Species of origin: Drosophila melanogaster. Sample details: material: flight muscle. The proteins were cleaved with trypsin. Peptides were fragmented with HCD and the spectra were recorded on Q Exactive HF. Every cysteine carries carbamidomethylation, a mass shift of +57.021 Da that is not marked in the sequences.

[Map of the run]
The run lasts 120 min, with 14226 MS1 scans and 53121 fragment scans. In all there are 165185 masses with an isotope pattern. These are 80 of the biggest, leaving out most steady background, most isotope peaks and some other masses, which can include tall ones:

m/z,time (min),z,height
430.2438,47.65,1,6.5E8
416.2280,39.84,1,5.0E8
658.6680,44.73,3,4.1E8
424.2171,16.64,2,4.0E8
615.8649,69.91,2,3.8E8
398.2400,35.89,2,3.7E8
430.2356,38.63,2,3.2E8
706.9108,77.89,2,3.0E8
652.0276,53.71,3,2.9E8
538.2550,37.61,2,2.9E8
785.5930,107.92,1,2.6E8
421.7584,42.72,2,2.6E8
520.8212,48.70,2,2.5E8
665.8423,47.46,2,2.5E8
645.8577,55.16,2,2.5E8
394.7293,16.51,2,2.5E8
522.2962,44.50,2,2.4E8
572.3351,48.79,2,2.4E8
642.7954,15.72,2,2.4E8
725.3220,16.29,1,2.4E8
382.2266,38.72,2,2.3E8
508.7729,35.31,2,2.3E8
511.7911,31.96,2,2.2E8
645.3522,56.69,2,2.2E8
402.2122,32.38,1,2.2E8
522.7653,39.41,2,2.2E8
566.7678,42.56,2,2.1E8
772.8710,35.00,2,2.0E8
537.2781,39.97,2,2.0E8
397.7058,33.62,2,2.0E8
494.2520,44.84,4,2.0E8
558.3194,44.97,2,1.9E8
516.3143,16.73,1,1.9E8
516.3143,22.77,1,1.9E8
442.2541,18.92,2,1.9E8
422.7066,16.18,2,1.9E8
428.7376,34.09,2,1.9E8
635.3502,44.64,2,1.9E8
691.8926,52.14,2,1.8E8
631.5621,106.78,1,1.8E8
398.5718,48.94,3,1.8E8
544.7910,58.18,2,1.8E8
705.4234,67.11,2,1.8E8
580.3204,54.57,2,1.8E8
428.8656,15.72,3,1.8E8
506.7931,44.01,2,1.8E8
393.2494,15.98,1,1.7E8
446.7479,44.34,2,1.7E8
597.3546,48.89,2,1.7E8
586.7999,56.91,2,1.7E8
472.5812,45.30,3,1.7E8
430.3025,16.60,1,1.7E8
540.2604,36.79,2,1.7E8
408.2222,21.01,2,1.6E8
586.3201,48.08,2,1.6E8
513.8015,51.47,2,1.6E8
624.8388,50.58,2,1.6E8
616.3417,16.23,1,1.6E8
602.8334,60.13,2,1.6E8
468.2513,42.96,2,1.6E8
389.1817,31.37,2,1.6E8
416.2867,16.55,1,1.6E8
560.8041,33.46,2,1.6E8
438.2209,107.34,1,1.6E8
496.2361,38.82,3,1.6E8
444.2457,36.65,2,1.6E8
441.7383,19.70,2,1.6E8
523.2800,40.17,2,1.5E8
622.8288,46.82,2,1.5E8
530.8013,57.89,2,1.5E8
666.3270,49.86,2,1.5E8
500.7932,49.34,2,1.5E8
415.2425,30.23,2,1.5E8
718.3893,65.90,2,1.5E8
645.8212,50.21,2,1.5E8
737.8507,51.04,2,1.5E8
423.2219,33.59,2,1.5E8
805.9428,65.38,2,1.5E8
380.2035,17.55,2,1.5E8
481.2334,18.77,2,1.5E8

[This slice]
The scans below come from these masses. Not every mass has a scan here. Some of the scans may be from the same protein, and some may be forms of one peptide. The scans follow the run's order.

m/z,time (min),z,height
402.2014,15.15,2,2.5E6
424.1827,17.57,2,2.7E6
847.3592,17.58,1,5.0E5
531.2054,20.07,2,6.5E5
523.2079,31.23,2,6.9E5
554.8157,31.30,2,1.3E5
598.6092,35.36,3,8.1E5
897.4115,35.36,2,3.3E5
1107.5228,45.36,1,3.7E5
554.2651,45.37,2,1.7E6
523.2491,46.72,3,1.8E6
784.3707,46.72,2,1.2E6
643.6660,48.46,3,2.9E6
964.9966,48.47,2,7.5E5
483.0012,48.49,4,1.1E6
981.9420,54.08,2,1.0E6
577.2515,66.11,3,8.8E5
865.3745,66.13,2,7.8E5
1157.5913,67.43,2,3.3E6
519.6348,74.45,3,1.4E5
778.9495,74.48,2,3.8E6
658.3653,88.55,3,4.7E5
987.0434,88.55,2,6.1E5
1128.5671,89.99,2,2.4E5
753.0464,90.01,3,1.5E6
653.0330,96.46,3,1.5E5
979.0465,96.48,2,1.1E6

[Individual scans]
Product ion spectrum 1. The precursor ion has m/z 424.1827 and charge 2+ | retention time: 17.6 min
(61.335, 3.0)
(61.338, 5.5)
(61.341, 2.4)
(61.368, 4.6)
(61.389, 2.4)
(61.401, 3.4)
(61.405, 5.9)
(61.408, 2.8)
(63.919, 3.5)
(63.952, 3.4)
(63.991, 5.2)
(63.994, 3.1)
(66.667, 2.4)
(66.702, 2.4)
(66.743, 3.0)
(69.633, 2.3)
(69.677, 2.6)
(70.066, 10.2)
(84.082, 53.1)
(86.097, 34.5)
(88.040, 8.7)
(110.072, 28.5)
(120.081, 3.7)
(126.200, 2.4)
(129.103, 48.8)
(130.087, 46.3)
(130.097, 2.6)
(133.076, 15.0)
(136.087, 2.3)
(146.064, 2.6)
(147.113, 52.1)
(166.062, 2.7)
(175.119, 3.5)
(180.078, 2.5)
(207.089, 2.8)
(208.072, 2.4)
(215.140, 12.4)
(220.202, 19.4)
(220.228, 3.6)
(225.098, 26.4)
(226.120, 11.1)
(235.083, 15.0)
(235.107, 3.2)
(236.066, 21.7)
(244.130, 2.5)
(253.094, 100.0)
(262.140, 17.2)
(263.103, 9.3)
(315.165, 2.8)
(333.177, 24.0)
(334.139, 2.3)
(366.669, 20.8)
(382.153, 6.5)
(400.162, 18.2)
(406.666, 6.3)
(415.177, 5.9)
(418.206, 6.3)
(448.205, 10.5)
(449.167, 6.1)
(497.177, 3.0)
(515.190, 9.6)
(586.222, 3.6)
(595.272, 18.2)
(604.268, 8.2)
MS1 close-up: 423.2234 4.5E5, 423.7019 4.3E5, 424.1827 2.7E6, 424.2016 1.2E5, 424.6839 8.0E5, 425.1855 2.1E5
Annotated peaks: 147.113 = y1 +K | 262.140 = y2 +D | 333.177 = y3 +A | 448.205 = y4 +D | 595.272 = y5 +F | 366.669 = y6^2 +H | 253.094 = b2 +DH | 400.162 = b3 +F | 515.190 = b4 +D | 586.222 = b5 +A | 129.103 = y1-H2O | 130.087 = y1-NH3 | 244.130 = y2-H2O | 315.165 = y3-H2O | 235.083 = b2-H2O | 382.153 = b3-H2O | 497.177 = b4-H2O | 88.040 = a1 | 225.098 = a2 | 415.177 = parent-H2O^2 | 235.107 = internal-FD-CO | 263.103 = internal-FD | 334.139 = internal-FDA | 449.167 = internal-FDAD | 84.082 = immonium K-NH3 | 110.072 = immonium H | 120.081 = immonium F
Suggested sequence: DHFDADK
Probability: 0.99

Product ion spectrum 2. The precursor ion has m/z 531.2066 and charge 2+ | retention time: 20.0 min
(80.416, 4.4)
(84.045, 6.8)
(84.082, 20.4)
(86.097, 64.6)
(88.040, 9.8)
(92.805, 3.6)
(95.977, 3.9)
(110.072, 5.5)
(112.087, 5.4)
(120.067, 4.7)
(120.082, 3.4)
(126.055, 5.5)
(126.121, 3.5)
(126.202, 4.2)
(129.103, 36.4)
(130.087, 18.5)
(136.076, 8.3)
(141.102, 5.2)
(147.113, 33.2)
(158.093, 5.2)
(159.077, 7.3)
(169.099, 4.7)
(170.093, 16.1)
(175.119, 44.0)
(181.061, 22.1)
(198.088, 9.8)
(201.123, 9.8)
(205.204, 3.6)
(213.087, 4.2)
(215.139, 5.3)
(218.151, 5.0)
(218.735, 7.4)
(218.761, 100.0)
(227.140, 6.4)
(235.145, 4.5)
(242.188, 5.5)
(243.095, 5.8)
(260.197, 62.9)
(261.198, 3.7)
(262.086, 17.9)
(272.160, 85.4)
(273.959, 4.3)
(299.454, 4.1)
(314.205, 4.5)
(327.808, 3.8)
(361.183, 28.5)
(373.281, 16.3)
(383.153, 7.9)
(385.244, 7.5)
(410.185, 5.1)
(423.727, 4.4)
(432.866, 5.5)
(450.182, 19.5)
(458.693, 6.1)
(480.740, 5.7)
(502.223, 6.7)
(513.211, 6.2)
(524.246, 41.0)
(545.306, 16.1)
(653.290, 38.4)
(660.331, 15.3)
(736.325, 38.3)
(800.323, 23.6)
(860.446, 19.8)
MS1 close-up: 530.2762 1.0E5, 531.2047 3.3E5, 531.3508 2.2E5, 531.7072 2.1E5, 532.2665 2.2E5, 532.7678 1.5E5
Annotated peaks: 175.119 = y1 +R | 361.183 = y3 +GE | 524.246 = y4 +Y | 653.290 = y5 +E | 800.323 = y6 +M(+15.99) | 262.086 = b2 +NM(+15.99) | 158.093 = y1-NH3 | 736.325 = y6-CH4SO | 198.088 = b2-CH4SO | 84.045 = immonium E-H2O | 112.087 = immonium R-NH3 | 136.076 = immonium Y
Suggested sequence: NM(+15.99)M(+15.99)EYGER
Probability: 0.99

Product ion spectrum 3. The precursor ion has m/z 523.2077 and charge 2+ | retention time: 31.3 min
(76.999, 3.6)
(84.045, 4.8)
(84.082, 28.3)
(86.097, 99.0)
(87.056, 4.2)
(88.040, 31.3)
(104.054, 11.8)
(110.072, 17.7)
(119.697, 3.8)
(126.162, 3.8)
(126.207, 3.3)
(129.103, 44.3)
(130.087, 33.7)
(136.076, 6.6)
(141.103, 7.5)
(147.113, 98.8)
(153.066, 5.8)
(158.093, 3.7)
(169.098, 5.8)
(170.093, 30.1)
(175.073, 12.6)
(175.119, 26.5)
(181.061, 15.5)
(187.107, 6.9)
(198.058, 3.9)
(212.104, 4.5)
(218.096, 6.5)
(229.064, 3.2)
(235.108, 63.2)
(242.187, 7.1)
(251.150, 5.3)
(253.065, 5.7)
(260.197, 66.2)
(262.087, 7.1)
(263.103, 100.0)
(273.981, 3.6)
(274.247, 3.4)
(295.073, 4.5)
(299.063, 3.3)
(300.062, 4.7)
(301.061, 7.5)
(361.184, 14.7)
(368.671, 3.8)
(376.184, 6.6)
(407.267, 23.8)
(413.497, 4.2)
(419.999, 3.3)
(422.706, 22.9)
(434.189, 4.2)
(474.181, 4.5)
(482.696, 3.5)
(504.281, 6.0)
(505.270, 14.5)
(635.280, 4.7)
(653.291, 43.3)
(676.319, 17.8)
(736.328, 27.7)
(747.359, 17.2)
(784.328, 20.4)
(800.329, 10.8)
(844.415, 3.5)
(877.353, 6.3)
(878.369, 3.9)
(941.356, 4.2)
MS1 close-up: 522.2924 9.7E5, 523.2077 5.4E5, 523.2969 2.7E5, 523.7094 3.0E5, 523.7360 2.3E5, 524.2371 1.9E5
Against scan 2, this peptide measures about 16.00 Da lighter. Shared peaks include that scan's y1, y3, y5 and y6.
Annotated peaks: 175.119 = y1 +R | 361.184 = y3 +GE | 653.291 = y5 +EY | 800.329 = y6 +M(+15.99) | 158.093 = y1-NH3 | 635.280 = y5-H2O | 736.328 = y6-CH4SO | 229.064 = b2-NH3 | 87.056 = a1 | 218.096 = a2 | 84.045 = immonium E-H2O | 104.054 = immonium M | 136.076 = immonium Y
Suggested sequence: NMM(+15.99)EYGER
Probability: 0.60
Alternative assignments: NM(+15.99)MEYGER - 0.30
Localization is not certain.

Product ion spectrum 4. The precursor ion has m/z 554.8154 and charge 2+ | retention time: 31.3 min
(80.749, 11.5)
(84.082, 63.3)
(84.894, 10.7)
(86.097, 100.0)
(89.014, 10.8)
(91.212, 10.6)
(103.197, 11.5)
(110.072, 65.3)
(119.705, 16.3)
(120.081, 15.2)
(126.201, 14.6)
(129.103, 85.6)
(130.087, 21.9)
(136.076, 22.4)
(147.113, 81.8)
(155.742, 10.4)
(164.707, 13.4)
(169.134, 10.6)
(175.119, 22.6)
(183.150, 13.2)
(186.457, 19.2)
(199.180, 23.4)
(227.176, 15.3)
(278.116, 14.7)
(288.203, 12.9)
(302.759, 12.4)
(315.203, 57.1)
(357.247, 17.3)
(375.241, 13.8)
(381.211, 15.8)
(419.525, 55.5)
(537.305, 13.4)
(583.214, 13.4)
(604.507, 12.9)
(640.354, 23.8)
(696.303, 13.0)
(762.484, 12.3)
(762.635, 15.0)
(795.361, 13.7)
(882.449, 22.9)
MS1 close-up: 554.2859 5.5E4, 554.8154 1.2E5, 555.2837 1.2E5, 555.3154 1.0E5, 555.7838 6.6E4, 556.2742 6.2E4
Annotated peaks: 175.119 = y1 +R | 288.203 = y2 +I | 640.354 = y5 +HQS | 882.449 = y7 +NQ | 227.176 = b2 +LL | 199.180 = a2 | 86.097 = immonium L/I | 110.072 = immonium H
Suggested sequence: LLNQHQSIR
Probability: 0.98

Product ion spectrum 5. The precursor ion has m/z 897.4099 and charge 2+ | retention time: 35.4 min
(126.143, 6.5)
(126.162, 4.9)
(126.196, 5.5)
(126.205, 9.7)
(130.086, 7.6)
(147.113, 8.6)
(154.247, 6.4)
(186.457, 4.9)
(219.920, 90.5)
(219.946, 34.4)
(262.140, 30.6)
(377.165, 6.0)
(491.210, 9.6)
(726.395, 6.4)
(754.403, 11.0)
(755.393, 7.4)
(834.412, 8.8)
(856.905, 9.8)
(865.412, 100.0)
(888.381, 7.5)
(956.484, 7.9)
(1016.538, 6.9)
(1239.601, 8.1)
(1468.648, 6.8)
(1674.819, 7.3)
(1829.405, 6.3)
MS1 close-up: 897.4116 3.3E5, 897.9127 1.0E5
Annotated peaks: 147.113 = y1 +K | 262.140 = y2 +D | 377.165 = y3 +D | 491.210 = y4 +N | 754.403 = b6 | 956.484 = b8 +TT | 130.086 = y1-NH3 | 865.412 = parent-CH4SO^2
Suggested sequence: RHEAFLTTM(+15.99)EANDDK
Probability: 0.90

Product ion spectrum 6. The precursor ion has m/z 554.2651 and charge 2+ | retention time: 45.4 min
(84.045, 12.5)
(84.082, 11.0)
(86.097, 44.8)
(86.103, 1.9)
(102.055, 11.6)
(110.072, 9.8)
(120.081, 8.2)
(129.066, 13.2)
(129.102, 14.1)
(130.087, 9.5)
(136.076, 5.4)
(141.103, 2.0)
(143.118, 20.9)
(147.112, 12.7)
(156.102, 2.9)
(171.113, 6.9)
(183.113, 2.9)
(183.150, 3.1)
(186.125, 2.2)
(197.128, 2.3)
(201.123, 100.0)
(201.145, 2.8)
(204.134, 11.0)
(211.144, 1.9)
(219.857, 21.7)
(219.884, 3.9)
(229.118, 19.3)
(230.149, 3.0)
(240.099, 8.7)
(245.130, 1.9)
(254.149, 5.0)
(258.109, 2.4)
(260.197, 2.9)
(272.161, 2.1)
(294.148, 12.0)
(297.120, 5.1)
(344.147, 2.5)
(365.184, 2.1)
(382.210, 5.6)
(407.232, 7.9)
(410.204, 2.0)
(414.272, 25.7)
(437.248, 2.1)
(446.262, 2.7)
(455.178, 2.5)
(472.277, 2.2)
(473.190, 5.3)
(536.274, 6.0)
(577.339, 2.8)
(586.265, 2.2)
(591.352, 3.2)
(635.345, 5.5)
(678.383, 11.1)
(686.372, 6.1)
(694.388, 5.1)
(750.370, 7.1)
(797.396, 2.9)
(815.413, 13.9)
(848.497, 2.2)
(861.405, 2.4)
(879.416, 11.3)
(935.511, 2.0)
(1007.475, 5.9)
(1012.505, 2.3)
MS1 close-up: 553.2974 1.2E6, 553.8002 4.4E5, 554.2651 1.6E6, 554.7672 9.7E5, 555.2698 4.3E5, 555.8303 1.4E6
Annotated peaks: 147.112 = y1 +K | 294.148 = y2 +M(+15.99) | 407.232 = y3 +I | 536.274 = y4 +E | 635.345 = y5 +V | 750.370 = y6 +D | 879.416 = y7 +E | 229.118 = b2 +DI | 473.190 = b4 +ED | 129.102 = y1-H2O | 130.087 = y1-NH3 | 230.149 = y2-CH4SO | 472.277 = y4-CH4SO | 686.372 = y6-CH4SO | 815.413 = y7-CH4SO | 861.405 = y7-H2O | 455.178 = b4-H2O | 201.123 = a2 | 344.147 = internal-EDV | 84.045 = immonium E-H2O | 84.082 = immonium K-NH3 | 86.097 = immonium L/I | 102.055 = immonium E
Suggested sequence: DIEDVEIM(+15.99)K
Probability: 0.99

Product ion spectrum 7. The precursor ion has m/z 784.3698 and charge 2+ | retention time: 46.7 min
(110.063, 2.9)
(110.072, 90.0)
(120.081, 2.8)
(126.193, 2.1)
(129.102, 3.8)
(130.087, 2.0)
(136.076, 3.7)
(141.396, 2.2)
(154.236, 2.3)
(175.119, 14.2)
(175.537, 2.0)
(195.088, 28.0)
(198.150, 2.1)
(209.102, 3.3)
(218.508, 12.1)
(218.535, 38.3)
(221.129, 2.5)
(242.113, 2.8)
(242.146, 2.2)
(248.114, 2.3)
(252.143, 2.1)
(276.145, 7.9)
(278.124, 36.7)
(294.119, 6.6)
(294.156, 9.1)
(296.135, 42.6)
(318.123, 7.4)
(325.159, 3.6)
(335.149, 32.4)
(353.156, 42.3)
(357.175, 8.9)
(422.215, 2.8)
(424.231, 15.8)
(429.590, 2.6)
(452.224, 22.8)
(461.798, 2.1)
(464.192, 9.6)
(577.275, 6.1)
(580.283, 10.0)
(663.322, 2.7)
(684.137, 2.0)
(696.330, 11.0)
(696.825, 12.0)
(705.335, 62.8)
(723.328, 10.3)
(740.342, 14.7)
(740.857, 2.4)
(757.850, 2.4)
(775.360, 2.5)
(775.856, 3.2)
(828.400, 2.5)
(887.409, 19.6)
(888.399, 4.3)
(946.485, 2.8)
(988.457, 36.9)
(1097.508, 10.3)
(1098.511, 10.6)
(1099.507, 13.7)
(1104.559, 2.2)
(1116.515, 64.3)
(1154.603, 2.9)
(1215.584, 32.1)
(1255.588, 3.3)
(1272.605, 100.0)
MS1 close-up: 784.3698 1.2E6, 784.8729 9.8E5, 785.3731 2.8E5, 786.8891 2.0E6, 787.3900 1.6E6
Annotated peaks: 175.119 = y1 +R | 335.149 = y2 +C | 464.192 = y3 +E | 577.275 = y4 +I | 740.342 = y5 +Y | 887.409 = y6 +F | 988.457 = y7 +T | 1116.515 = y8 +Q | 1215.584 = y9 +V | 1272.605 = y10 +G | 705.335 = y11^2 +H | 740.857 = y12^2 +A | 296.135 = b3 +SAH | 353.156 = b4 +G | 452.224 = b5 +V | 580.283 = b6 +Q | 828.400 = b8 +TF | 318.123 = y2-NH3 | 1098.511 = y8-H2O | 1255.588 = y10-NH3 | 696.330 = y11-H2O^2 | 696.825 = y11-NH3^2 | 278.124 = b3-H2O | 663.322 = b7-H2O | 424.231 = a5 | 775.360 = parent-H2O^2 | 775.856 = parent-NH3^2 | 195.088 = internal-HG | 209.102 = internal-AH | 294.156 = internal-HGV | 422.215 = internal-HGVQ | 110.072 = immonium H | 120.081 = immonium F | 136.076 = immonium Y | 1099.507 = y8-H2O+i
Suggested sequence: SAHGVQTFYIECR
Probability: 0.99

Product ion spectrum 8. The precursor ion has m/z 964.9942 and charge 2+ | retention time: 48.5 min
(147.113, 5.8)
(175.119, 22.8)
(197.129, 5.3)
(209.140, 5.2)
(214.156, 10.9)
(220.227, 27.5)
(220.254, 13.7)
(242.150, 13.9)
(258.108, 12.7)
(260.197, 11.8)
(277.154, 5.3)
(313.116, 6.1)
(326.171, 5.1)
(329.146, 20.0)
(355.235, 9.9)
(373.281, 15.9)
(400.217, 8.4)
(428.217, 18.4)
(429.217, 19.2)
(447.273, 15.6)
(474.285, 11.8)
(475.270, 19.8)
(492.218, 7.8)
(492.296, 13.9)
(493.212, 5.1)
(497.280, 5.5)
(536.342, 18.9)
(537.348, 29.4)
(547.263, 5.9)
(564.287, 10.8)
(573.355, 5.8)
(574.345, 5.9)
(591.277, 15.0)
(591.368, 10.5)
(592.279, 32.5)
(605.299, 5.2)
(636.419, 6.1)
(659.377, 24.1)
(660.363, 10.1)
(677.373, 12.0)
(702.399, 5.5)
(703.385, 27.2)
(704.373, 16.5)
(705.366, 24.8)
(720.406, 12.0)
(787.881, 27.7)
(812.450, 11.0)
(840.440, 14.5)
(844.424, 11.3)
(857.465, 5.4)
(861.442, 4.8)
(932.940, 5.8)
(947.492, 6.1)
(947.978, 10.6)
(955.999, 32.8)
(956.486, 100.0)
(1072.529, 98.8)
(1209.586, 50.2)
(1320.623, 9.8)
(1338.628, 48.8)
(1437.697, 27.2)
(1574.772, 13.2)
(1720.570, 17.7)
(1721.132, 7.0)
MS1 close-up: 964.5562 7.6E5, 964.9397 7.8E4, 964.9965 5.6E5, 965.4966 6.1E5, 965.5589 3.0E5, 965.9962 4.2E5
Annotated peaks: 175.119 = y1 +R | 659.377 = y5 | 861.442 = y7 +SD | 1072.529 = y9 +PN | 1209.586 = y10 +H | 605.299 = y10^2 | 1338.628 = y11 +E | 1437.697 = y12 +V | 1574.772 = y13 +H | 787.881 = y13^2 | 844.424 = y14^2 +L | 242.150 = b2 +QL | 355.235 = b3 +L | 492.296 = b4 +H | 591.368 = b5 +V | 720.406 = b6 +E | 857.465 = b7 +H | 400.217 = y3-NH3 | 1320.623 = y11-H2O | 474.285 = b4-H2O | 475.270 = b4-NH3 | 573.355 = b5-H2O | 574.345 = b5-NH3 | 702.399 = b6-H2O | 703.385 = b6-NH3 | 840.440 = b7-NH3 | 214.156 = a2 | 955.999 = parent-H2O^2 | 956.486 = parent-NH3^2
Suggested sequence: QLLHVEHPNSDEILER
Probability: 0.99

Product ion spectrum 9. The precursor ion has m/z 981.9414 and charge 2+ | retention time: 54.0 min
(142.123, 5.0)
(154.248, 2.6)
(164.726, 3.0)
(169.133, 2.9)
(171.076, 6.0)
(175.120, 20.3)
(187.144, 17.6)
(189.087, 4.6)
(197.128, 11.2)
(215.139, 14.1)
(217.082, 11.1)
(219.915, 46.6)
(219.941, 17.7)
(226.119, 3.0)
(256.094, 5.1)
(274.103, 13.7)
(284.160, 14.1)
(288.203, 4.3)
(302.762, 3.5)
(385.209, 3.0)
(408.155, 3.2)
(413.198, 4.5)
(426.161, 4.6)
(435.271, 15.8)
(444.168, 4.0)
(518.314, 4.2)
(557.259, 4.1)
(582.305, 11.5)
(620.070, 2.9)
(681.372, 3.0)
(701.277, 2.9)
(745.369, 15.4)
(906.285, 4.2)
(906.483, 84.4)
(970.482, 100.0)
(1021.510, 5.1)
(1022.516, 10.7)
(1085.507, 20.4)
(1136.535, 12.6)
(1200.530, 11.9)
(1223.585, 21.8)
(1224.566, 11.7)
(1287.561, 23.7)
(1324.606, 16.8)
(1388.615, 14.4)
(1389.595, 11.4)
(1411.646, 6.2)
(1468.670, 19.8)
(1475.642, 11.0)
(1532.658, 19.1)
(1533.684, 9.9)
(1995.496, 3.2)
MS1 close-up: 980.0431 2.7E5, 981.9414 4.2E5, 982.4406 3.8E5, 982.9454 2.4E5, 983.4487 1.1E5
Annotated peaks: 175.120 = y1 +R | 288.203 = y2 +L | 435.271 = y3 +F | 582.305 = y4 +M(+15.99) | 745.369 = y5 +Y | 970.482 = y7 +PQ | 1085.507 = y8 +D | 1200.530 = y9 +D | 1287.561 = y10 +S | 1388.615 = y11 +T | 1475.642 = y12 +S | 1532.658 = y13 +G | 215.139 = b2 +LT | 681.372 = y5-CH4SO | 906.483 = y7-CH4SO | 1021.510 = y8-CH4SO | 1136.535 = y9-CH4SO | 1411.646 = y12-CH4SO | 1468.670 = y13-CH4SO | 197.128 = b2-H2O | 284.160 = b3-H2O | 413.198 = b4-H2O | 557.259 = b6-H2O | 187.144 = a2 | 171.076 = internal-TS-H2O | 189.087 = internal-TS | 217.082 = internal-SE | 226.119 = internal-PQ | 256.094 = internal-SEG-H2O | 274.103 = internal-SEG
Suggested sequence: LTSEGSTSDDPQYM(+15.99)FLR
Probability: 0.99

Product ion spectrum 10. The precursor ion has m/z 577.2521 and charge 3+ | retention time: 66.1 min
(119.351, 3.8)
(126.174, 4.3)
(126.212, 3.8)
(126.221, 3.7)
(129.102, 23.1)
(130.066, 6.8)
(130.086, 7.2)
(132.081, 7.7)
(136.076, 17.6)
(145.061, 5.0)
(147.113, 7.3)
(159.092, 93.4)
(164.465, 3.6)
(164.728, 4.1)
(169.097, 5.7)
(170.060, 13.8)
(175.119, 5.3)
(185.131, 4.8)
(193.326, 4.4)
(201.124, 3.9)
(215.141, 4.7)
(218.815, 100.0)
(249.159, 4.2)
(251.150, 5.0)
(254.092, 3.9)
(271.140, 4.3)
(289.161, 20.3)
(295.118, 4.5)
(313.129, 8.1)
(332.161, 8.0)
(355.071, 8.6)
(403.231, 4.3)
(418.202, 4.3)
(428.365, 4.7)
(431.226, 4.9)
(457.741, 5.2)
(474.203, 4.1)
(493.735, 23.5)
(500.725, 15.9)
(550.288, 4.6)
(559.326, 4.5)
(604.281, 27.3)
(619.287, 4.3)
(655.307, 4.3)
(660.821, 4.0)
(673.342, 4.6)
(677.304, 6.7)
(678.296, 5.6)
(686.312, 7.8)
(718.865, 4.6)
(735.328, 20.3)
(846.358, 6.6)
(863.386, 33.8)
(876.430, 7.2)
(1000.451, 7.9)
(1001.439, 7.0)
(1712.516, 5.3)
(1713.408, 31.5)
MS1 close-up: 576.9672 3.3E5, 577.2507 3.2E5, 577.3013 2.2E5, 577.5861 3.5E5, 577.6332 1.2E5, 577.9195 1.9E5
Annotated peaks: 175.119 = y1 +R | 289.161 = y2 +N | 418.202 = y3 +E | 604.281 = y4 +W | 735.328 = y5 +M | 863.386 = y6 +Q | 1000.451 = y7 +H | 500.725 = y7^2 | 686.312 = y10^2 +EEL | 846.358 = y6-NH3 | 677.304 = y10-H2O^2 | 145.061 = a2 | 159.092 = immonium W
Suggested sequence: DGWEELHQMWENR
Probability: 0.99

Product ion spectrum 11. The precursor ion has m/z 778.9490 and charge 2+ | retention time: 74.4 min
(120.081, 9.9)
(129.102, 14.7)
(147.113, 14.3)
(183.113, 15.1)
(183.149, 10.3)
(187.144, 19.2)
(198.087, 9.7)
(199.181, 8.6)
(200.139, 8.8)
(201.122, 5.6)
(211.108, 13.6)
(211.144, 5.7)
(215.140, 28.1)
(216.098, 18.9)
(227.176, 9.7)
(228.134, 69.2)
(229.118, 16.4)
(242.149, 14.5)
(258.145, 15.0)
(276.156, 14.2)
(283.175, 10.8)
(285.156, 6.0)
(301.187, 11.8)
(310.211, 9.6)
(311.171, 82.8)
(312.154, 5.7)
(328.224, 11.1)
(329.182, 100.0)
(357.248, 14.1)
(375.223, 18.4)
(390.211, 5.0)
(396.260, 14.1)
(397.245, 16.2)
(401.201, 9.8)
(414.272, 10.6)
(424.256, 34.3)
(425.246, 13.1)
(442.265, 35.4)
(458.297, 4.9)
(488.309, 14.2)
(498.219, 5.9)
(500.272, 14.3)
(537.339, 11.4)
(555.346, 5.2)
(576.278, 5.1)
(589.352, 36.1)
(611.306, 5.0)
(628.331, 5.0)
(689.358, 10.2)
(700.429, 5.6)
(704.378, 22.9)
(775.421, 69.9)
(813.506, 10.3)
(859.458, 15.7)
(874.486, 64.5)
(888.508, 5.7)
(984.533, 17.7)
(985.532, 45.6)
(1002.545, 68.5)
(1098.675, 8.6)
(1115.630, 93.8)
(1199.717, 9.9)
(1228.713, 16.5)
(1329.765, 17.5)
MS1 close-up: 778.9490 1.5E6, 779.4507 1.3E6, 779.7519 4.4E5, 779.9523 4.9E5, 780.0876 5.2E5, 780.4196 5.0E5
Annotated peaks: 147.113 = y1 +K | 276.156 = y2 +E | 375.223 = y3 +V | 488.309 = y4 +L | 589.352 = y5 +T | 704.378 = y6 +D | 775.421 = y7 +A | 874.486 = y8 +V | 1002.545 = y9 +Q | 1115.630 = y10 +L | 1228.713 = y11 +L | 1329.765 = y12 +T | 228.134 = b2 +IN | 329.182 = b3 +T | 442.265 = b4 +L | 555.346 = b5 +L | 129.102 = y1-H2O | 258.145 = y2-H2O | 984.533 = y9-H2O | 211.108 = b2-NH3 | 311.171 = b3-H2O | 312.154 = b3-NH3 | 424.256 = b4-H2O | 537.339 = b5-H2O | 200.139 = a2 | 301.187 = a3 | 414.272 = a4 | 187.144 = internal-TL-CO | 198.087 = internal-NT-H2O | 199.181 = internal-LL-CO | 201.122 = internal-VE-CO | 215.140 = internal-TL | 216.098 = internal-NT | 227.176 = internal-LL | 229.118 = internal-VE | 242.149 = internal-LQ | 310.211 = internal-TLL-H2O | 328.224 = internal-TLL | 401.201 = internal-ADTL
Suggested sequence: INTLLQVADTLVEK
Probability: 0.99

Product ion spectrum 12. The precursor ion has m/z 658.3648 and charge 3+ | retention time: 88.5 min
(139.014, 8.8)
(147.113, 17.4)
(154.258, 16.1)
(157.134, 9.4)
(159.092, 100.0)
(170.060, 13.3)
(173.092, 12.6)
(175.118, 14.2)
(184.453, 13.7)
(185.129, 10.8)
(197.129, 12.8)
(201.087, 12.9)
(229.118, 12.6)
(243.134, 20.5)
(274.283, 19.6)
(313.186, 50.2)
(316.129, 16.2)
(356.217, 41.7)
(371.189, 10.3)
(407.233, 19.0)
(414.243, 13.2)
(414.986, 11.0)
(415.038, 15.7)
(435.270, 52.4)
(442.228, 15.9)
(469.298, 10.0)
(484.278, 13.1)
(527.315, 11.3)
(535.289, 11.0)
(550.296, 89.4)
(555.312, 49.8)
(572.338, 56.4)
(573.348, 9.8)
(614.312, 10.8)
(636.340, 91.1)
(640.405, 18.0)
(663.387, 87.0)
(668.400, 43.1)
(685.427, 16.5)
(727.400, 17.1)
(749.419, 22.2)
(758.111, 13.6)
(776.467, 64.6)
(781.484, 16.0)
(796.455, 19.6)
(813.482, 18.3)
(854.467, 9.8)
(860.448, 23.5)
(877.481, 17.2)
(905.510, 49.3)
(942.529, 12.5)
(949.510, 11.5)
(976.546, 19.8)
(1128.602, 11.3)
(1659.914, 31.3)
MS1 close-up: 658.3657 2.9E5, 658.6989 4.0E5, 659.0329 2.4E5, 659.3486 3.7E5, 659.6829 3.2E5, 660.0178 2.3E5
Annotated peaks: 147.113 = y1 +K | 407.233 = y3 +M(+15.99)L | 535.289 = y4 +Q | 636.340 = y5 +T | 749.419 = y6 +L | 877.481 = y7 +Q | 185.129 = b2 +IA | 313.186 = b3 +Q | 555.312 = b5 +IE | 668.400 = b6 +L | 781.484 = b7 +I | 572.338 = y5-CH4SO | 685.427 = y6-CH4SO | 813.482 = y7-CH4SO | 860.448 = y7-NH3 | 942.529 = y8-CH4SO | 1128.602 = y9-CH4SO | 157.134 = a2 | 640.405 = a6 | 356.217 = internal-IEL | 442.228 = internal-AQIE | 484.278 = internal-QIEL | 159.092 = immonium W
Suggested sequence: IAQIELIWEQLTQM(+15.99)LK
Probability: 0.99
Probably mixed in: TAIQAEIDSAAELIDFIR, 3+, precursor 659.35. Ions: 173.092 = b2 | 175.118 = y1 | 435.270 = y3 | 550.296 = y4 | 614.312 = b6 | 663.387 = y5 | 727.400 = b7 | 776.467 = y6 | 905.510 = y7 | 976.546 = y8

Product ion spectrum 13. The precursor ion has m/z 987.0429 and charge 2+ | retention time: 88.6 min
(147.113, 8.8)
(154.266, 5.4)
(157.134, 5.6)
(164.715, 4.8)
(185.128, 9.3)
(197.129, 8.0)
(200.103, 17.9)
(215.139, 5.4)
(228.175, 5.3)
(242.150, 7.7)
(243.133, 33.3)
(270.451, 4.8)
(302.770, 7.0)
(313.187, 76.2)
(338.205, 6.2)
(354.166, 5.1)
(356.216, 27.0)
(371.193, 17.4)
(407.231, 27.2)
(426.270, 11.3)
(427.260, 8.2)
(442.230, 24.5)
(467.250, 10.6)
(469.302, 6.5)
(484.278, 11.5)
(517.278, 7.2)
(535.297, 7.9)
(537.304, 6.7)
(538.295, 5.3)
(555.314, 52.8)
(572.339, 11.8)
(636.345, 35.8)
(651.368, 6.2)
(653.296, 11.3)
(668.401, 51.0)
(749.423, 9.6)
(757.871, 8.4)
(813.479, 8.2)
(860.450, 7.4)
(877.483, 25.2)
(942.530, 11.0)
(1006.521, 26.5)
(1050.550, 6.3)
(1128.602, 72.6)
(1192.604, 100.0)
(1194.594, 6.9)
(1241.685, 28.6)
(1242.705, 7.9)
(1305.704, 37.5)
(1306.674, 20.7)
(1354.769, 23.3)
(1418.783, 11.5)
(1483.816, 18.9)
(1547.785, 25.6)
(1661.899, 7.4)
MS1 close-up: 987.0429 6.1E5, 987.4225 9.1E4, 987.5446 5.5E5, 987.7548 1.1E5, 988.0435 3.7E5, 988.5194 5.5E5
The same neutral mass as scan 12, at another charge and at about the same time. Recurring here: that scan's b5, b6, y1, y3, y4, y5, y6 and y7.
Annotated peaks: 147.113 = y1 +K | 407.231 = y3 +M(+15.99)L | 535.297 = y4 +Q | 636.345 = y5 +T | 749.423 = y6 +L | 877.483 = y7 +Q | 1006.521 = y8 +E | 1192.604 = y9 +W | 1305.704 = y10 +I | 1418.783 = y11 +L | 1547.785 = y12 +E | 185.128 = b2 +IA | 313.187 = b3 +Q | 426.270 = b4 +I | 555.314 = b5 +E | 668.401 = b6 +L | 517.278 = y4-H2O | 572.339 = y5-CH4SO | 813.479 = y7-CH4SO | 860.450 = y7-NH3 | 942.530 = y8-CH4SO | 1128.602 = y9-CH4SO | 1241.685 = y10-CH4SO | 1354.769 = y11-CH4SO | 1483.816 = y12-CH4SO | 537.304 = b5-H2O | 538.295 = b5-NH3 | 651.368 = b6-NH3 | 157.134 = a2 | 197.129 = internal-LT-H2O | 200.103 = internal-AQ | 215.139 = internal-LT | 242.150 = internal-QI | 243.133 = internal-IE | 338.205 = internal-IEL-H2O | 356.216 = internal-IEL | 371.193 = internal-QIE | 442.230 = internal-AQIE | 469.302 = internal-IELI | 484.278 = internal-QIEL
Suggested sequence: IAQIELIWEQLTQM(+15.99)LK
Probability: 0.99

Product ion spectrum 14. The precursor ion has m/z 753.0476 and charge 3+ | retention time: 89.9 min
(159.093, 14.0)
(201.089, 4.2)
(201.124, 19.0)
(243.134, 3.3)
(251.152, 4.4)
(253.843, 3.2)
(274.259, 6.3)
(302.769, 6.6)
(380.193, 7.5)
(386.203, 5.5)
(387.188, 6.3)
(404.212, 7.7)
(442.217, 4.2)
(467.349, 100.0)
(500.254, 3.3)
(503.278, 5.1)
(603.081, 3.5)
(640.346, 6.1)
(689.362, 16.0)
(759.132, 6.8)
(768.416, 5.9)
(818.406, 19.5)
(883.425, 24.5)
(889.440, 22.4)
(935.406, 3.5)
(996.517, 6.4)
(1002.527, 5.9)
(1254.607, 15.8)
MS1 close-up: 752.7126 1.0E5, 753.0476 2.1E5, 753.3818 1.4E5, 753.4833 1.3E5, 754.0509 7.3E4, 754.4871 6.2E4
Annotated peaks: 404.212 = y3 +QEK | 503.278 = y4 +V | 689.362 = y5 +W | 818.406 = y6 +E | 889.440 = y7 +A | 1002.527 = y8 +L | 251.152 = b2 +LH | 380.193 = b3 +E | 640.346 = b5 +FL | 768.416 = b6 +Q | 883.425 = b7 +D | 442.217 = b7^2 | 996.517 = b8 +L | 1254.607 = b10 +EE | 386.203 = y3-H2O | 387.188 = y3-NH3 | 201.089 = internal-AE | 243.134 = internal-LE | 500.254 = internal-LAEW | 159.093 = immonium W
Suggested sequence: LHEFLQDLEELAEWVQEK picked at isotope +1
Probability: 0.99

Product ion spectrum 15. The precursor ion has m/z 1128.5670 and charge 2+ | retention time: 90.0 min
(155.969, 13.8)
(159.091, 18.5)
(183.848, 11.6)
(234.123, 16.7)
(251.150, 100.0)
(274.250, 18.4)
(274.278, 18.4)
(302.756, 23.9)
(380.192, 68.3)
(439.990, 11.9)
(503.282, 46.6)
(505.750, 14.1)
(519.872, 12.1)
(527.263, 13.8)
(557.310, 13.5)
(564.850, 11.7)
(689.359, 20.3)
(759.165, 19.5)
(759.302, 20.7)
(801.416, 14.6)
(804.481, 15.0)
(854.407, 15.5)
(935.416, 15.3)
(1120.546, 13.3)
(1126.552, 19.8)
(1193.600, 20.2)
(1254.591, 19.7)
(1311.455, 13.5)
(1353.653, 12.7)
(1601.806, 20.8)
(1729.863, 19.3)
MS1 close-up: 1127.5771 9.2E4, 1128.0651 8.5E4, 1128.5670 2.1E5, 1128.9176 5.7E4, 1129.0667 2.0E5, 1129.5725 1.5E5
Annotated peaks: 503.282 = y4 | 689.359 = y5 +W | 1729.863 = y14 | 251.150 = b2 +LH | 380.192 = b3 +E | 527.263 = b4 +F | 1254.591 = b10 | 159.091 = immonium W
Suggested sequence: LHEFLQDLEELAEWVQEK
Probability: 0.90

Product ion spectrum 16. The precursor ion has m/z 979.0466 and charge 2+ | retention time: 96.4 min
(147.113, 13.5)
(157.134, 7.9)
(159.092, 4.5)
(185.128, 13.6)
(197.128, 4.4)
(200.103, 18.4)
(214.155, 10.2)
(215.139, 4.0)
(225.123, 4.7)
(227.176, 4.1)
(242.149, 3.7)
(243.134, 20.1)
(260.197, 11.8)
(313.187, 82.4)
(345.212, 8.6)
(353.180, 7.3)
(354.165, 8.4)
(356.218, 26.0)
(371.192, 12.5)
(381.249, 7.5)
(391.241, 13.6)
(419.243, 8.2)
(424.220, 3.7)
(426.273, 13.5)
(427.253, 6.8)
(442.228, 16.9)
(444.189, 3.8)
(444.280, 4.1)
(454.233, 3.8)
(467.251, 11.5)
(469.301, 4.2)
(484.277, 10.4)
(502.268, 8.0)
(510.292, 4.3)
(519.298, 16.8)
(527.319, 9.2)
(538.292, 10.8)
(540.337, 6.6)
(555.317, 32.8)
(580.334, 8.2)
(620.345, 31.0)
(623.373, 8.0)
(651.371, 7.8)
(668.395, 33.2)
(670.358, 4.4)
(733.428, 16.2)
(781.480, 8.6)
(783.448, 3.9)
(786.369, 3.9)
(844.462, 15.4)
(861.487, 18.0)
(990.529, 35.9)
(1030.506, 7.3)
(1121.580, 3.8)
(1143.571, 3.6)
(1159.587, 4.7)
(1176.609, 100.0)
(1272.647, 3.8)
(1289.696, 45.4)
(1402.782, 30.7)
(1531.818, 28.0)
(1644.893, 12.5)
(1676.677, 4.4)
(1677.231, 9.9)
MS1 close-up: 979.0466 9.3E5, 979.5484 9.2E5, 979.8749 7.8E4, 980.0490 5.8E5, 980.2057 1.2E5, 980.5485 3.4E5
Compared with scan 13, the neutral mass is about 15.99 Da lighter. The peaks in common include scan 13's b2, b3, b4, b5, b6 and y1. Moved by the same mass: that scan's y3 to 391.241, y4 to 519.298, y5 to 620.345, y6 to 733.428, y7 to 861.487.
Annotated peaks: 147.113 = y1 +K | 260.197 = y2 +L | 391.241 = y3 +M | 519.298 = y4 +Q | 620.345 = y5 +T | 733.428 = y6 +L | 861.487 = y7 +Q | 990.529 = y8 +E | 1176.609 = y9 +W | 1289.696 = y10 +I | 1402.782 = y11 +L | 1531.818 = y12 +E | 1644.893 = y13 +I | 185.128 = b2 +IA | 313.187 = b3 +Q | 426.273 = b4 +I | 555.317 = b5 +E | 668.395 = b6 +L | 781.480 = b7 +I | 502.268 = y4-NH3 | 844.462 = y7-NH3 | 1159.587 = y9-NH3 | 538.292 = b5-NH3 | 651.371 = b6-NH3 | 157.134 = a2 | 527.319 = a5 | 197.128 = internal-LT-H2O | 200.103 = internal-AQ | 214.155 = internal-QI-CO | 215.139 = internal-LT | 225.123 = internal-IE-H2O | 227.176 = internal-LI | 242.149 = internal-QI | 243.134 = internal-IE | 353.180 = internal-QIE-H2O | 356.218 = internal-IEL | 371.192 = internal-QIE | 442.228 = internal-AQIE | 444.189 = internal-WEQ | 469.301 = internal-IELI | 484.277 = internal-QIEL | 159.092 = immonium W
Suggested sequence: IAQIELIWEQLTQMLK
Probability: 0.99

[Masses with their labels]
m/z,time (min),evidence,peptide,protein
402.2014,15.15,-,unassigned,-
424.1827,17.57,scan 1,DHFDADK,beta-Spec
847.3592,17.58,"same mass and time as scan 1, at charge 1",DHFDADK,beta-Spec
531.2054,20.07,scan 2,NM(+15.99)M(+15.99)EYGER,beta-Spec
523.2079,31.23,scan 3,NMM(+15.99)EYGER (site uncertain),beta-Spec
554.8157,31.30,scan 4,LLNQHQSIR,beta-Spec
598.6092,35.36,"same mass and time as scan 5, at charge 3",RHEAFLTTM(+15.99)EANDDK,beta-Spec
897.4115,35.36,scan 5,RHEAFLTTM(+15.99)EANDDK,beta-Spec
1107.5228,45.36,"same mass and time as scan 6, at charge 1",DIEDVEIM(+15.99)K,beta-Spec
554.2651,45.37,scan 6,DIEDVEIM(+15.99)K,beta-Spec
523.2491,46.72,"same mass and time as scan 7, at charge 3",SAHGVQTFYIECR,beta-Spec
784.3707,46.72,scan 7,SAHGVQTFYIECR,beta-Spec
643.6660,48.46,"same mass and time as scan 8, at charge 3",QLLHVEHPNSDEILER,beta-Spec
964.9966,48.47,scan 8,QLLHVEHPNSDEILER,beta-Spec
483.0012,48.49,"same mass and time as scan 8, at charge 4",QLLHVEHPNSDEILER,beta-Spec
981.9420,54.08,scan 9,LTSEGSTSDDPQYM(+15.99)FLR,beta-Spec
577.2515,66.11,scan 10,DGWEELHQMWENR,beta-Spec
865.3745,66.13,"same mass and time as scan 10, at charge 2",DGWEELHQMWENR,beta-Spec
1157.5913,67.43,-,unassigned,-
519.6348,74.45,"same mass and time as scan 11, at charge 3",INTLLQVADTLVEK,beta-Spec
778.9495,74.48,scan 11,INTLLQVADTLVEK,beta-Spec
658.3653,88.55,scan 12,IAQIELIWEQLTQM(+15.99)LK,beta-Spec
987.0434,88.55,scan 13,IAQIELIWEQLTQM(+15.99)LK,beta-Spec
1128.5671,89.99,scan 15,LHEFLQDLEELAEWVQEK,beta-Spec
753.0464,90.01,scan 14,LHEFLQDLEELAEWVQEK picked at isotope +1,beta-Spec
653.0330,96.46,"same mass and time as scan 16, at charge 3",IAQIELIWEQLTQMLK,beta-Spec
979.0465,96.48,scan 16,IAQIELIWEQLTQMLK,beta-Spec

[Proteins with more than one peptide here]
- Scans 1, 2, 3, 4, 5, 6, 7, 8, 9, 10, 11, 12, 13, 14, 15 and 16: 12 peptides of Spectrin beta chain (beta-Spec, Q00963). These scans cover residues 877-885, 911-926, 950-962, 1034-1049, 1097-1105, 1117-1141, 1149-1161, 1210-1245 and 1277-1294 of its 2291 residues.